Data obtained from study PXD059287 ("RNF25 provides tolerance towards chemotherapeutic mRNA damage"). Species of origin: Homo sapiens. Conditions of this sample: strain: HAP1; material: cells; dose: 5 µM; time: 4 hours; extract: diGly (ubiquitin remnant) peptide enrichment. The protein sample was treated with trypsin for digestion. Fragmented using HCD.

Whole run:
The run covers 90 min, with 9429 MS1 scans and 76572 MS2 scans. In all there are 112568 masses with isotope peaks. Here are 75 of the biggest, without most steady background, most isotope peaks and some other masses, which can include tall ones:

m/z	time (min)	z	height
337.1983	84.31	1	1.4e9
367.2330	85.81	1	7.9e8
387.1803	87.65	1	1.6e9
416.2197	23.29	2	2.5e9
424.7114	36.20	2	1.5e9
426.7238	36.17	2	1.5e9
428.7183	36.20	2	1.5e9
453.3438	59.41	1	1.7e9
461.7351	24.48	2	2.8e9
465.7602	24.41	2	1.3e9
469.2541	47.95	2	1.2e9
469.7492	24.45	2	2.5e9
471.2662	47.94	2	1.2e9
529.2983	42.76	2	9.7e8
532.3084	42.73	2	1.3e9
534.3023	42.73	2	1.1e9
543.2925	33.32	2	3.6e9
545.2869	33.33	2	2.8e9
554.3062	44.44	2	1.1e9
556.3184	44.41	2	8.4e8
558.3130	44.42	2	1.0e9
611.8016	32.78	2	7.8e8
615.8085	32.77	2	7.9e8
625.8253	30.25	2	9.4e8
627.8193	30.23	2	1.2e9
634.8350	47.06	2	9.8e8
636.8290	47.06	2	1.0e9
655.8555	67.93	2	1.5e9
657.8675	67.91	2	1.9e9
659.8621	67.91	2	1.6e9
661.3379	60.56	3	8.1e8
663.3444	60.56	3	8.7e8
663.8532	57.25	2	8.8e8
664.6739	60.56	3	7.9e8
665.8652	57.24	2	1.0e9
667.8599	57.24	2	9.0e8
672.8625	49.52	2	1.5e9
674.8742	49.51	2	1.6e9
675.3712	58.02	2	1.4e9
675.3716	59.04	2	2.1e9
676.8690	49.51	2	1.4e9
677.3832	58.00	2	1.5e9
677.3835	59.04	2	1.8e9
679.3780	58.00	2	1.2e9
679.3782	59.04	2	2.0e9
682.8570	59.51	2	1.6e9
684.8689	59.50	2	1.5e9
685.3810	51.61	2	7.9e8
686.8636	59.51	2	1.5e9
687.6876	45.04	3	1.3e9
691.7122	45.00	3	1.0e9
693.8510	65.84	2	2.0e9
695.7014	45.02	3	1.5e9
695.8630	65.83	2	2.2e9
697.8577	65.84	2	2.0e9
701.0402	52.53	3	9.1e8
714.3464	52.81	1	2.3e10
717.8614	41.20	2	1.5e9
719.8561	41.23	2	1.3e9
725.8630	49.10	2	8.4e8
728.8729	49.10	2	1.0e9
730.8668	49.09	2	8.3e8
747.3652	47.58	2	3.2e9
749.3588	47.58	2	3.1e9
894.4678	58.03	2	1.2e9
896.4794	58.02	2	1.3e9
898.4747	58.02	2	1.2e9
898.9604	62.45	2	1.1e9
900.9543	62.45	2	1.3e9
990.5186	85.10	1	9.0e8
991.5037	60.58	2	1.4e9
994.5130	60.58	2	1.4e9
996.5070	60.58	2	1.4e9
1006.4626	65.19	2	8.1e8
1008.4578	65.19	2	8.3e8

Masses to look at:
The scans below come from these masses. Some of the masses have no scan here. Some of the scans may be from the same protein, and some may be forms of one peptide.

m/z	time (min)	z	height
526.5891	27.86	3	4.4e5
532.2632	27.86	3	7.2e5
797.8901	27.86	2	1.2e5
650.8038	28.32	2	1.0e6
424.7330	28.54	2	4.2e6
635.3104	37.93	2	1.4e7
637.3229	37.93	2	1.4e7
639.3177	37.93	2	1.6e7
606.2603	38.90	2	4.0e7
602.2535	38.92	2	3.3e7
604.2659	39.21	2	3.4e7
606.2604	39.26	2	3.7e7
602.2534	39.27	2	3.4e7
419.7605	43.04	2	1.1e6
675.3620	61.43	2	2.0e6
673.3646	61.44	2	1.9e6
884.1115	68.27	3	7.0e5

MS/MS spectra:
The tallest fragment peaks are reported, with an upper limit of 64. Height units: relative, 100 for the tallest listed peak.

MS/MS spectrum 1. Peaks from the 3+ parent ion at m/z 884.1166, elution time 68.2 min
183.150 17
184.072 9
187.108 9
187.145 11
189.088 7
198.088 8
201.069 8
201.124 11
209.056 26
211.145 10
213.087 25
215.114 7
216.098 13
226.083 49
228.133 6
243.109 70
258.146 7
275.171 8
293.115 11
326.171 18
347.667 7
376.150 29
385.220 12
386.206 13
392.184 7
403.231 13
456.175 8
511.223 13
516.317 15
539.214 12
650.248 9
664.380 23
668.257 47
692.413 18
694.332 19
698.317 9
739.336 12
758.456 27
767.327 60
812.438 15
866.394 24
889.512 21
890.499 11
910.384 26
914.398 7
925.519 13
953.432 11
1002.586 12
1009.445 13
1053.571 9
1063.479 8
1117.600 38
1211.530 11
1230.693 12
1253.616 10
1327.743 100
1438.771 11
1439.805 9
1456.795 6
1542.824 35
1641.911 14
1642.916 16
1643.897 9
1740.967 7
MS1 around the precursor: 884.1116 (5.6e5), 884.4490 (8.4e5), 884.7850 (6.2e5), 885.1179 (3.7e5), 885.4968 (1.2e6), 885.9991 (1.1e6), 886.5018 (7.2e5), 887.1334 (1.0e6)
Marked peaks: y2 275.171 | y3 403.231 | y4 516.317 | y5 758.456 | y7 1002.586 | y8 1117.600 | y9 1230.693 | y10 1327.743 | y10++ 664.380 | y12 1542.824 | y13 1641.911 | y14 1740.967 | b2 243.109 | b8 1009.445 | y2-NH3 258.146 | y3-H2O 385.220 | y3-NH3 386.206 | y11-NH3 1438.771 | y13-H2O++ 812.438 | b2-NH3 226.083 | a2 215.114 | int. PI-CO 183.150 | int. VS 187.108 | int. SQ-H2O 198.088 | int. PI 211.145 | int. PD 213.087 | int. SQ 216.098 | int. YE 293.115 | int. PID 326.171 | int. PDY 376.150 | int. YEV 392.184 | int. YYE 456.175 | int. PDYY 539.214 | int. PDYYE 668.257 | int. PDYYEV 767.327 | y13 isotope 1642.916
Peptide matches:
1) NQPDYYEVVSQPIDLMK(gg)IQQK 0.99
Source protein: Protein polybromo-1 (PBRM1, Q86U86)

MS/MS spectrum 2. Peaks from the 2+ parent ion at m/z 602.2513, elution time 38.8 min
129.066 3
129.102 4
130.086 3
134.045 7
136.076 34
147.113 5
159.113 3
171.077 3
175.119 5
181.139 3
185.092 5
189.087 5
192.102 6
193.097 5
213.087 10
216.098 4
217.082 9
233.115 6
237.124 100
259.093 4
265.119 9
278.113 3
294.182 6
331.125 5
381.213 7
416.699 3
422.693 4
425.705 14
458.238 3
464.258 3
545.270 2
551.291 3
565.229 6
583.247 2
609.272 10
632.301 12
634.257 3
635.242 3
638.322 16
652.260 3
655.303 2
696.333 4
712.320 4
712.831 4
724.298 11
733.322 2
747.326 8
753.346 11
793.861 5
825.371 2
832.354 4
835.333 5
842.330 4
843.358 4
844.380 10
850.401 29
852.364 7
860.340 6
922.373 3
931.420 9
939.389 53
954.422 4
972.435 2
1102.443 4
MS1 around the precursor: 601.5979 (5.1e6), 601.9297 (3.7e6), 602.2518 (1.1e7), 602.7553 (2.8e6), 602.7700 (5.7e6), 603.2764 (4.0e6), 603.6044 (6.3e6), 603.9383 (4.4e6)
Marked peaks: y1 147.113 | y2 294.182 | y3 381.213 | y4 609.272 | y5 724.298 | y6 852.364 | y7 939.389 | y8 1102.443 | b2 265.119 | y1-H2O 129.102 | y1-NH3 130.086 | y6-NH3 835.333 | y7-NH3 922.373 | a2 237.124 | int. SQ 216.098 | int. SQD 331.125 | imm(Y) 136.076
Peptide matches:
1) TYSQDC[+125.0477]SFK 0.90
Source protein: Protein polybromo-1 (PBRM1, Q86U86)

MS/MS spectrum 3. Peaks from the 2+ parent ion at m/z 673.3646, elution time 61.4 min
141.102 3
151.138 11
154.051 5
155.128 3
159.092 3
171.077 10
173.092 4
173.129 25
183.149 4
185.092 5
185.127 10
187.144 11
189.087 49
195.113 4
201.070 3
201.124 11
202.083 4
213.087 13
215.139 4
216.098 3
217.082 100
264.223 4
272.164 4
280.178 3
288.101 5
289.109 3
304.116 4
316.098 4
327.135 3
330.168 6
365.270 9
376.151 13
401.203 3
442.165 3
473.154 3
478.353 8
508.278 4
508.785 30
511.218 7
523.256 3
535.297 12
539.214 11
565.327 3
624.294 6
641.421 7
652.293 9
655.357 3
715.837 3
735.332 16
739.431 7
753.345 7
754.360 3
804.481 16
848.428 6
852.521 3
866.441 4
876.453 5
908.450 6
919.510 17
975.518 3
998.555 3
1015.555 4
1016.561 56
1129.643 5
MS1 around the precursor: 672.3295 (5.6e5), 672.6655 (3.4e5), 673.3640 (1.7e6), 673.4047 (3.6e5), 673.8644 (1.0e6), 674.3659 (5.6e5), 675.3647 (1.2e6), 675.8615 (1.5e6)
Marked peaks: y1 151.138 | y2 264.223 | y3 365.270 | y4 478.353 | y5 641.421 | y6 804.481 | y7 919.510 | y8 1016.561 | y8++ 508.785 | y9 1129.643 | y9++ 565.327 | b2 217.082 | b3 330.168 | y8-H2O 998.555 | a2 189.087 | int. PD-CO 185.092 | int. LT-CO 187.144 | int. PD 213.087 | int. LT 215.139 | int. YY 327.135 | int. PDY 376.151 | int. DYY 442.165 | int. PDYY 539.214 | int. PDYYLT 753.345
Peptide matches:
1) SELPDYYLTIK(+4) 0.99
Source protein: Protein polybromo-1 (PBRM1, Q86U86)

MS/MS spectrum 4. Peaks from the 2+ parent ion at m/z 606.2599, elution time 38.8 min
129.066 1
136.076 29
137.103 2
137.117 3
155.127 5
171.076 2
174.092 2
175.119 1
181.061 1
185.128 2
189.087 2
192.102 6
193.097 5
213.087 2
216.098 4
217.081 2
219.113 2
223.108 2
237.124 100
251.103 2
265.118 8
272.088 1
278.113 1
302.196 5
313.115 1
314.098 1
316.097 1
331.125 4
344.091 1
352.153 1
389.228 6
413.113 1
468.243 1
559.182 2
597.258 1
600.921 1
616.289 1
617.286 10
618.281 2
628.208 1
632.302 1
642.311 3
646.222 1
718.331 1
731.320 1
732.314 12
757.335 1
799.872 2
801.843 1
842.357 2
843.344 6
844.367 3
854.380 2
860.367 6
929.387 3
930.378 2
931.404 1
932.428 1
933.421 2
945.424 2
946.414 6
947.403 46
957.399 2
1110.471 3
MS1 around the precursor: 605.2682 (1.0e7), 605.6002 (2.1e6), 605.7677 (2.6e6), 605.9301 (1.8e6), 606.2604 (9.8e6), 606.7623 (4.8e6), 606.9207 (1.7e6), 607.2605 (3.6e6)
Against scan 2, the neutral mass is about 8.02 Da heavier. Recurring here: scan 2's b2. Moved by the same mass: scan 2's y1 to 155.127, y2 to 302.196, y3 to 389.228, y4 to 617.286, y5 to 732.314.
Marked peaks: y1 155.127 | y2 302.196 | y3 389.228 | y4 617.286 | y5 732.314 | y6 860.367 | y7 947.403 | y8 1110.471 | b2 265.118 | b3 352.153 | y1-H2O 137.117 | y6-H2O 842.357 | y6-NH3 843.344 | y7-H2O 929.387 | y7-NH3 930.378 | a2 237.124 | parent-H2O++ 597.258 | int. SQ 216.098 | int. YS-CO 223.108 | int. YS 251.103 | int. SQD-H2O 313.115 | int. C[+125.0477]S 316.097 | int. SQD 331.125 | int. DC[+125.0477] 344.091 | int. SQDC[+125.0477] 559.182 | imm(Y) 136.076
Peptide matches:
1) TYSQDC[+125.0477]SFK[+8.0142] 0.90
Source protein: Protein polybromo-1 (PBRM1, Q86U86)

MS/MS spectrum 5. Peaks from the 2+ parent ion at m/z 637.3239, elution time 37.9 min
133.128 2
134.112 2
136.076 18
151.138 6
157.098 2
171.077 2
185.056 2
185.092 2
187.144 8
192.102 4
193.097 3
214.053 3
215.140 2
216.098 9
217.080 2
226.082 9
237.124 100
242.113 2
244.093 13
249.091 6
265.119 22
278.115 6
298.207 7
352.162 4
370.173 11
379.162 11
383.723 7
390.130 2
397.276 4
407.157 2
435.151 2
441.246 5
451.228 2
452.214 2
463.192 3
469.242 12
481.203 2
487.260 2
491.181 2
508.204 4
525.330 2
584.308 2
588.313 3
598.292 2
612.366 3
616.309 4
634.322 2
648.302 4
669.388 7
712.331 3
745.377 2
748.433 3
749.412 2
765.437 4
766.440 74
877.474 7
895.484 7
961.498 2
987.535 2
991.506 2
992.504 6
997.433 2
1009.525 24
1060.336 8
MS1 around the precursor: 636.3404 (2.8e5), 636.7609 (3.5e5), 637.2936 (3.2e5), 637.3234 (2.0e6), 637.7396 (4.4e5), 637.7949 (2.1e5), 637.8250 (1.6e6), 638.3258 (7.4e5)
Marked peaks: y1 151.138 | y2 298.207 | y3 397.276 | y4 525.330 | y5 612.366 | y6 669.388 | y7 766.440 | y7++ 383.723 | y8 895.484 | y9 1009.525 | b2 265.119 | b3 379.162 | b4 508.204 | y1-H2O 133.128 | y1-NH3 134.112 | y7-H2O 748.433 | y7-NH3 749.412 | y8-H2O 877.474 | y9-NH3 992.504 | b4-NH3 491.181 | a2 237.124 | int. SQ 216.098 | int. NE-H2O 226.082 | int. PGS 242.113 | int. NE 244.093 | int. YN 278.115 | int. PGSQ 370.173 | int. YNE 407.157 | int. PGSQV 469.242 | int. PGSQVF 616.309 | imm(Y) 136.076
Peptide matches:
1) TYNEPGSQVFK(+4) 0.99
Source protein: Protein polybromo-1 (PBRM1, Q86U86)

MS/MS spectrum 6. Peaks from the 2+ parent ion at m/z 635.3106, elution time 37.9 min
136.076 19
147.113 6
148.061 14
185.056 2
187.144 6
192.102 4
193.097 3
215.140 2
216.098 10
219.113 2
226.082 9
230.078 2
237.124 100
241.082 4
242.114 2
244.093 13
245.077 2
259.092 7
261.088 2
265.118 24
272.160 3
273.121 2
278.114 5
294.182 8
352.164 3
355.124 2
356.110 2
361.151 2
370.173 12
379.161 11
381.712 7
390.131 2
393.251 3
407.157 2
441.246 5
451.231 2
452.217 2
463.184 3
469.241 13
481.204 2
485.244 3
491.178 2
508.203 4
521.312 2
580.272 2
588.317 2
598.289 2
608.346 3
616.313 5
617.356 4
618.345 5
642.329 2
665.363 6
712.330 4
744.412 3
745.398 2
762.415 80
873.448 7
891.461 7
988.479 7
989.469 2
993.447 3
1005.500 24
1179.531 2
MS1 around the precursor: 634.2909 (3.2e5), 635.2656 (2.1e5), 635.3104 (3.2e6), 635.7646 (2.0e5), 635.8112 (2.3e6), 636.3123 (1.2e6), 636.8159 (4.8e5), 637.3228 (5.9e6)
Against scan 5, the neutral mass is about 4.03 Da lighter. Shared peaks include scan 5's b2, b3 and b4. Shifted by that mass: scan 5's y1 to 147.113, y2 to 294.182, y3 to 393.251, y4 to 521.312, y5 to 608.346.
Marked peaks: y1 147.113 | y2 294.182 | y3 393.251 | y4 521.312 | y5 608.346 | y6 665.363 | y7 762.415 | y7++ 381.712 | y8 891.461 | y9 1005.500 | b2 265.118 | b3 379.161 | b4 508.203 | y7-H2O 744.412 | y8-H2O 873.448 | y9-NH3 988.479 | b3-H2O 361.151 | b4-NH3 491.178 | a2 237.124 | int. SQ 216.098 | int. NE-H2O 226.082 | int. PGS 242.114 | int. NE 244.093 | int. GSQ 273.121 | int. YN 278.114 | int. PGSQ 370.173 | int. YNE 407.157 | int. PGSQV 469.241 | int. PGSQVF 616.313 | imm(Y) 136.076
Peptide matches:
1) TYNEPGSQVFK 0.99
Source protein: Protein polybromo-1 (PBRM1, Q86U86)

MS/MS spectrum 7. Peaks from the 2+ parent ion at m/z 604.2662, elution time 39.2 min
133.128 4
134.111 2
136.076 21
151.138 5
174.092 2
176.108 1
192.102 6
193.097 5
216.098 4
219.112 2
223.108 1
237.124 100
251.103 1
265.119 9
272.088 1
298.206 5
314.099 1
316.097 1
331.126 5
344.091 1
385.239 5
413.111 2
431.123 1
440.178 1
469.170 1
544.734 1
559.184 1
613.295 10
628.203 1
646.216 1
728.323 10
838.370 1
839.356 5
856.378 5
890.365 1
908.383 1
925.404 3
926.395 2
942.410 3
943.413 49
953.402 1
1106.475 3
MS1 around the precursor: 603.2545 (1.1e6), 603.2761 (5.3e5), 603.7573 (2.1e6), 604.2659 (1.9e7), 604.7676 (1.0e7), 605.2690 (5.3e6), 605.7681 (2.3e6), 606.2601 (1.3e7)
Compared with scan 2, the neutral mass is about 4.03 Da heavier. Shared peaks include that scan's b2. Moved by the same mass: that scan's y1 to 151.138, y2 to 298.206, y3 to 385.239, y4 to 613.295, y5 to 728.323.
Marked peaks: y1 151.138 | y2 298.206 | y3 385.239 | y4 613.295 | y5 728.323 | y6 856.378 | y7 943.413 | y8 1106.475 | b2 265.119 | y1-H2O 133.128 | y1-NH3 134.111 | y6-H2O 838.370 | y6-NH3 839.356 | y7-H2O 925.404 | y7-NH3 926.395 | y8-H2O++ 544.734 | a2 237.124 | int. SQ 216.098 | int. YS-CO 223.108 | int. YS 251.103 | int. C[+125.0477]S 316.097 | int. SQD 331.126 | int. DC[+125.0477] 344.091 | int. DC[+125.0477]S-H2O 413.111 | int. DC[+125.0477]S 431.123 | int. SQDC[+125.0477] 559.184 | imm(Y) 136.076
Peptide matches:
1) TYSQDC[+125.0477]SFK[+4.0251] 0.90
Source protein: Protein polybromo-1 (PBRM1, Q86U86)

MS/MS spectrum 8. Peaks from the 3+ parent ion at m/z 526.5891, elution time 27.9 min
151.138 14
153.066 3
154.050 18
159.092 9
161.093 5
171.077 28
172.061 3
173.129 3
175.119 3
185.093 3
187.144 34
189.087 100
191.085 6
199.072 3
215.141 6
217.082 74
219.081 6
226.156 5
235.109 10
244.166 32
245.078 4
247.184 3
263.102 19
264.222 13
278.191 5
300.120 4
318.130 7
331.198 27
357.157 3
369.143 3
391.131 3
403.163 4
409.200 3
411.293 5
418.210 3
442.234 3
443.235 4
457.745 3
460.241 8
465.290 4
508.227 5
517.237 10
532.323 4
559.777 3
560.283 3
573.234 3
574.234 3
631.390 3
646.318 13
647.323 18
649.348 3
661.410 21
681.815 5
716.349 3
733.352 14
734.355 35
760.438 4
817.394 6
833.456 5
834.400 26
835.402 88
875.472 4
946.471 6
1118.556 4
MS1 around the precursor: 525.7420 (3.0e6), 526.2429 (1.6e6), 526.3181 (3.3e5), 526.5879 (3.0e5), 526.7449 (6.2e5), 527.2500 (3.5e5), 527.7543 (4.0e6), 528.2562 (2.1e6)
Marked peaks: y1 175.119 | y4 532.323 | y5 631.390 | y6 760.438 | y7 875.472 | y10 1118.556 | y10++ 559.777 | y12++ 681.815 | b2 215.141 | a2 187.144 | y10++ isotope 560.283
Peptide matches:
1) TIDEGDADEVTKQR at M+1 0.90
Source protein: Lysine-specific demethylase 3B (KDM3B, Q7LBC6)

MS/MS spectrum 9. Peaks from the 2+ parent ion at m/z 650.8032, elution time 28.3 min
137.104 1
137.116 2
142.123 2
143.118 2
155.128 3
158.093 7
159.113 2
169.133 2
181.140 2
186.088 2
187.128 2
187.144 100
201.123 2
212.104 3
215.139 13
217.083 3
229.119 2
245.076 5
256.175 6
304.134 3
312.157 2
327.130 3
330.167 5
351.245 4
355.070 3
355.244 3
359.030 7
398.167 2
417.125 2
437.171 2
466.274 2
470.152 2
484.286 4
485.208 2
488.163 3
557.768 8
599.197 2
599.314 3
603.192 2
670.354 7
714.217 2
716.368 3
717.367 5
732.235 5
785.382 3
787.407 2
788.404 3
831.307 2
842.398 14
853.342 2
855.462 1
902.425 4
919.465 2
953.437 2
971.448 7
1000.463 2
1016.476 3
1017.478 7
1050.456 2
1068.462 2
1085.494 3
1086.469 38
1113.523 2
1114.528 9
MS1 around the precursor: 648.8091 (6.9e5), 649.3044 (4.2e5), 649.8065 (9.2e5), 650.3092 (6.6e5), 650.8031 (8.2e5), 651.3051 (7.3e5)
Marked peaks: y1 155.128 | y2 256.175 | y3 355.244 | y4 484.286 | y5 599.314 | y6 670.354 | y7 785.382 | y8 842.398 | y9 971.448 | y10 1086.469 | b2 215.139 | b3 330.167 | y1-H2O 137.116 | y4-H2O 466.274 | y9-H2O 953.437 | y10-H2O 1068.462 | b3-H2O 312.157 | a2 187.144 | int. VT 201.123 | int. DE-CO 217.083 | int. ID 229.119 | int. DE 245.076 | int. DEGD 417.125
Peptide matches:
1) TIDEGDADEVTK(+8) 0.99
Source protein: Lysine-specific demethylase 3B (KDM3B, Q7LBC6)

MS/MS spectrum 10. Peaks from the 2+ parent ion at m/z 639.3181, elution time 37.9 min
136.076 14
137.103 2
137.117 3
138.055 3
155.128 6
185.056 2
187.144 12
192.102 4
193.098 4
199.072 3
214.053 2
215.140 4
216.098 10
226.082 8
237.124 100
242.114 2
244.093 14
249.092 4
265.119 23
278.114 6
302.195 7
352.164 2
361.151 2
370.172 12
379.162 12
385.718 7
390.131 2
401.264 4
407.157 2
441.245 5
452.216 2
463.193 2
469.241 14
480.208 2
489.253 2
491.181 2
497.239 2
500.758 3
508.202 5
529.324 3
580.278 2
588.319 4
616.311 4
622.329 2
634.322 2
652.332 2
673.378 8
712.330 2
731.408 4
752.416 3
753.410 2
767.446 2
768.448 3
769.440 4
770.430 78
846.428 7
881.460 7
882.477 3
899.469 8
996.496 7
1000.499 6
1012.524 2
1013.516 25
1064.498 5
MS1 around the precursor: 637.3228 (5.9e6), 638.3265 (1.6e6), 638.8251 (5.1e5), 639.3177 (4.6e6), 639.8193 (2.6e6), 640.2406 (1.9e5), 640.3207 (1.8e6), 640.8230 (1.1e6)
Relative to scan 6, this peptide measures about 8.01 Da heavier. Shared peaks include scan 6's b2, b3 and b4. Shifted by that mass: scan 6's y1 to 155.128, y2 to 302.195, y3 to 401.264, y4 to 529.324, y6 to 673.378.
Marked peaks: y1 155.128 | y2 302.195 | y3 401.264 | y4 529.324 | y6 673.378 | y7 770.430 | y7++ 385.718 | y8 899.469 | y9 1013.516 | b2 265.119 | b3 379.162 | b4 508.202 | y1-H2O 137.117 | y7-H2O 752.416 | y7-NH3 753.410 | y8-H2O 881.460 | y9-NH3 996.496 | y10-NH3++ 580.278 | b3-H2O 361.151 | b4-NH3 491.181 | a2 237.124 | a4 480.208 | int. SQ 216.098 | int. NE-H2O 226.082 | int. PGS 242.114 | int. NE 244.093 | int. YN 278.114 | int. PGSQ 370.172 | int. YNE 407.157 | int. PGSQV 469.241 | int. PGSQVF 616.311 | imm(Y) 136.076
Peptide matches:
1) TYNEPGSQVFK(+8) 0.99
Source protein: Protein polybromo-1 (PBRM1, Q86U86)

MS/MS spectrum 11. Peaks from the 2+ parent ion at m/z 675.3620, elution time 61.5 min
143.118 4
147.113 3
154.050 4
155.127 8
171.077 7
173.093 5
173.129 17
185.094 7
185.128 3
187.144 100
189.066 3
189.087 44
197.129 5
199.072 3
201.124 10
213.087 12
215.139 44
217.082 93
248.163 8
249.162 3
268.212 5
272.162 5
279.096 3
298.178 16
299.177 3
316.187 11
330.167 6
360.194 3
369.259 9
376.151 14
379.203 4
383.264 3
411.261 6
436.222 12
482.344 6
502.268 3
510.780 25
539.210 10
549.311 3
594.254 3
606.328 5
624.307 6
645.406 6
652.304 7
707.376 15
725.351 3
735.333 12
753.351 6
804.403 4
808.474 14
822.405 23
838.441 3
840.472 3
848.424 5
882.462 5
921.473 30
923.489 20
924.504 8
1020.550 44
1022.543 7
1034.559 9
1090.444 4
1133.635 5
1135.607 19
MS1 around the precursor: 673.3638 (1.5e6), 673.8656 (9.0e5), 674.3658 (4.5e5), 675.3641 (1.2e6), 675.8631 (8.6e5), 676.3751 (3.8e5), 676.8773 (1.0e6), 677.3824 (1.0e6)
Compared with scan 3, the neutral mass is about 3.99 Da heavier. Recurring here: that scan's b2 and b3. Moved by the same mass: that scan's y1 to 155.127, y2 to 268.212, y3 to 369.259, y4 to 482.344, y5 to 645.406.
Marked peaks: y1 155.127 | y2 268.212 | y3 369.259 | y4 482.344 | y5 645.406 | y6 808.474 | y7 923.489 | y8 1020.550 | y8++ 510.780 | y9 1133.635 | b2 217.082 | b3 330.167 | y8-NH3++ 502.268 | b2-H2O 199.072 | a2 189.087 | int. PDY 376.151 | int. PDYYL 652.304 | int. PDYYLT 753.351
Peptide matches:
1) SELPDYYLTIK(+8) 0.99
Source protein: Protein polybromo-1 (PBRM1, Q86U86)

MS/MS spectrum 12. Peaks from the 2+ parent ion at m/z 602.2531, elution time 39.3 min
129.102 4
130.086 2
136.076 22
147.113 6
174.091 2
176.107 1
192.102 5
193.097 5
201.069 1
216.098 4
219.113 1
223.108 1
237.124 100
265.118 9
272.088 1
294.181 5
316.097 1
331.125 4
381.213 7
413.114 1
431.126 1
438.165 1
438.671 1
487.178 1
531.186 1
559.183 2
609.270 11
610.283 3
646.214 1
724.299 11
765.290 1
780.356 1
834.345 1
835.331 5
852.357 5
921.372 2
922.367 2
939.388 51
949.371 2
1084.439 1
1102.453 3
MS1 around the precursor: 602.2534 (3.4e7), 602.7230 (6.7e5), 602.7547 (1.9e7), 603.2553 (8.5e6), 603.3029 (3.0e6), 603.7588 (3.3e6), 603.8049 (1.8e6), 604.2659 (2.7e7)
Same precursor as scan 2 and at about the same time. Recurring here: scan 2's y1, y2, y3, y4, y5, y6, y7 and y8.
Marked peaks: y1 147.113 | y2 294.181 | y3 381.213 | y4 609.270 | y5 724.299 | y6 852.357 | y7 939.388 | y8 1102.453 | b2 265.118 | y1-H2O 129.102 | y1-NH3 130.086 | y6-H2O 834.345 | y6-NH3 835.331 | y7-H2O 921.372 | y7-NH3 922.367 | y8-H2O 1084.439 | a2 237.124 | int. SQ 216.098 | int. C[+125.0477]S 316.097 | int. SQD 331.125 | int. DC[+125.0477]S-H2O 413.114 | int. DC[+125.0477]S 431.126 | int. SQDC[+125.0477] 559.183 | imm(Y) 136.076
Peptide matches:
1) TYSQDC[+125.0477]SFK 0.90
Source protein: Protein polybromo-1 (PBRM1, Q86U86)

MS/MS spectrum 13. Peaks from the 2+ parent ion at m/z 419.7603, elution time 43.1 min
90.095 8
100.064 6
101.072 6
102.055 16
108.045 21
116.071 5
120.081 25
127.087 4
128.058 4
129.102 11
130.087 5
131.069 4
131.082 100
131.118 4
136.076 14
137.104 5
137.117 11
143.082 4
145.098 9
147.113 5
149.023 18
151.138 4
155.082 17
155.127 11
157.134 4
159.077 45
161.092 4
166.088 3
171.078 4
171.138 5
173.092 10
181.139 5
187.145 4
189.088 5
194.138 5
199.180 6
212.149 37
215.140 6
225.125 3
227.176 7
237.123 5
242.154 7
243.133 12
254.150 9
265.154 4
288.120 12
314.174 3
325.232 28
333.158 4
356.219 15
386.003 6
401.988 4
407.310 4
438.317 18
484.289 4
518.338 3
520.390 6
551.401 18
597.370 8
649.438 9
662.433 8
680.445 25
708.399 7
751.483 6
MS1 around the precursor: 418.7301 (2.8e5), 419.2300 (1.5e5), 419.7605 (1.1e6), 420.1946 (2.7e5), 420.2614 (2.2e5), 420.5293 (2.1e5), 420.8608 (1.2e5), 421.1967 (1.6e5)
Marked peaks: y1 155.127 | y2 212.149 | y3 325.232 | y4 438.317 | y5 551.401 | y6 680.445 | y7 751.483 | b2 159.077 | b3 288.120 | y1-H2O 137.117 | y2-H2O 194.138 | y6-H2O 662.433 | a2 131.082 | int. LL-CO 199.180 | int. EL-CO 215.140 | int. EL-H2O 225.125 | int. LL 227.176 | int. EL 243.133 | int. ELL 356.219 | imm(E) 102.055
Peptide matches:
1) SAELLLGK(+8) 0.99
Source protein: Lysine-specific demethylase 3B (KDM3B, Q7LBC6)

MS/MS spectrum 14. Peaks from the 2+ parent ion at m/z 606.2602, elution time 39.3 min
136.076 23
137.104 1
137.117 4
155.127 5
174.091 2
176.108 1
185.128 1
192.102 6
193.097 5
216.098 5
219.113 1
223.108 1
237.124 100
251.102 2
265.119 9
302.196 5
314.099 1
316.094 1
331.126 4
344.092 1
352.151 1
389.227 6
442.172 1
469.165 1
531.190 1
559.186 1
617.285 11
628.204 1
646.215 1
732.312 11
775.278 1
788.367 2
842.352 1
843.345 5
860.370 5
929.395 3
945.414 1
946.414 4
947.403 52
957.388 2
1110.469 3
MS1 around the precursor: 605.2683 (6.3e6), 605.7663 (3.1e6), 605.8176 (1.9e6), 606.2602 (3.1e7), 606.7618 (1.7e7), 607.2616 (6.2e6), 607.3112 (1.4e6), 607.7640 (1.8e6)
The same precursor as scan 4 and at about the same time. Recurring here: that scan's y1, y2, y3, y4, y5, y6, y7 and y8.
Marked peaks: y1 155.127 | y2 302.196 | y3 389.227 | y4 617.285 | y5 732.312 | y6 860.370 | y7 947.403 | y8 1110.469 | b2 265.119 | b3 352.151 | y1-H2O 137.117 | y6-H2O 842.352 | y6-NH3 843.345 | y7-H2O 929.395 | a2 237.124 | int. SQ 216.098 | int. YS-CO 223.108 | int. YS 251.102 | int. C[+125.0477]S 316.094 | int. SQD 331.126 | int. DC[+125.0477] 344.092 | int. SQDC[+125.0477] 559.186 | imm(Y) 136.076
Peptide matches:
1) TYSQDC[+125.0477]SFK[+8.0142] 0.90
Source protein: Protein polybromo-1 (PBRM1, Q86U86)

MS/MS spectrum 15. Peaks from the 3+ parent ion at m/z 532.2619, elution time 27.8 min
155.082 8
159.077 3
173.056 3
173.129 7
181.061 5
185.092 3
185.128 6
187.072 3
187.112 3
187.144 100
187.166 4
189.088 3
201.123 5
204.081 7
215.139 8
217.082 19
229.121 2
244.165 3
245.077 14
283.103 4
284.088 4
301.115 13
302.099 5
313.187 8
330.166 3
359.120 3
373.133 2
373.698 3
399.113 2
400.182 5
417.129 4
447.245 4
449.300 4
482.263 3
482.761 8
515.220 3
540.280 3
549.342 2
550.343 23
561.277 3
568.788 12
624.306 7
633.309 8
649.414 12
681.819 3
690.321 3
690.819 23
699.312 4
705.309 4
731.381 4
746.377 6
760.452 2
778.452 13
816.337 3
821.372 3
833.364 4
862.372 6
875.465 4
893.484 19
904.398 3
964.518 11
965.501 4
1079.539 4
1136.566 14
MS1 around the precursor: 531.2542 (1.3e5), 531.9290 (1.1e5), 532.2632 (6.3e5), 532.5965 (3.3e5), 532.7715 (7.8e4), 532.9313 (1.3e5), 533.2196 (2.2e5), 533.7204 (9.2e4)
Relative to scan 9, the neutral mass is about 294.17 Da heavier. Recurring here: that scan's b2 and b3. Shifted by that mass: scan 9's y1 to 449.300 (y3 here), y2 to 550.343 (y4 here), y3 to 649.414 (y5 here), y4 to 778.452 (y6 here), y5 to 893.484 (y7 here).
Marked peaks: y1 185.128 | y2 313.187 | y3 449.300 | y4 550.343 | y5 649.414 | y6 778.452 | y7 893.484 | y7++ 447.245 | y8 964.518 | y8++ 482.761 | y9 1079.539 | y9++ 540.280 | y10 1136.566 | y10++ 568.788 | y11++ 633.309 | y12++ 690.819 | b2 215.139 | b3 330.166 | y6-H2O 760.452 | y7-H2O 875.465 | y11-H2O++ 624.306 | y12-H2O++ 681.819 | a2 187.144 | int. EG-CO 159.077 | int. GD 173.056 | int. VT-CO 173.129 | int. EG 187.072 | int. VT 201.123 | int. DE-CO 217.082 | int. DE 245.077 | int. DEG-H2O 284.088 | int. DEG 302.099 | int. GDAD 359.120 | int. EGDA 373.133 | int. DEGD 417.129
Peptide matches:
1) TIDEGDADEVTK(+8)QR(+10) 0.99
Source protein: Lysine-specific demethylase 3B (KDM3B, Q7LBC6)

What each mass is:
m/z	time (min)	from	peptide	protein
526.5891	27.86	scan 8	TIDEGDADEVTKQR at M+1	KDM3B
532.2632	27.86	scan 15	TIDEGDADEVTK(+8)QR(+10)	KDM3B
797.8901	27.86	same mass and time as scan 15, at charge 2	TIDEGDADEVTK(+8)QR(+10)	KDM3B
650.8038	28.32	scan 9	TIDEGDADEVTK(+8)	KDM3B
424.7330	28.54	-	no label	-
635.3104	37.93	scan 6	TYNEPGSQVFK	PBRM1
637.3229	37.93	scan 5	TYNEPGSQVFK(+4)	PBRM1
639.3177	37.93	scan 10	TYNEPGSQVFK(+8)	PBRM1
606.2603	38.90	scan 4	TYSQDC[+125.0477]SFK[+8.0142]	PBRM1
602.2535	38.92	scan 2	TYSQDC[+125.0477]SFK	PBRM1
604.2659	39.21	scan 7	TYSQDC[+125.0477]SFK[+4.0251]	PBRM1
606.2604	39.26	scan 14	TYSQDC[+125.0477]SFK[+8.0142]	PBRM1
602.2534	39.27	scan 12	TYSQDC[+125.0477]SFK	PBRM1
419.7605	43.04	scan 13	SAELLLGK(+8)	KDM3B
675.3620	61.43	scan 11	SELPDYYLTIK(+8)	PBRM1
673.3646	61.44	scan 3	SELPDYYLTIK(+4)	PBRM1
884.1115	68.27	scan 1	NQPDYYEVVSQPIDLMK(gg)IQQK	PBRM1

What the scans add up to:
- Scans 1, 2, 3, 4, 5, 6, 7, 10, 11, 12 and 14: 4 peptides of Protein polybromo-1 (PBRM1, Q86U86). These scans cover residues 80-100, 261-271, 691-701 and 946-954 of its 1689 residues.
- Scans 8, 9, 13 and 15: 3 peptides of Lysine-specific demethylase 3B (KDM3B, Q7LBC6). These scans cover residues 852-859 and 1589-1602 of its 1761 residues.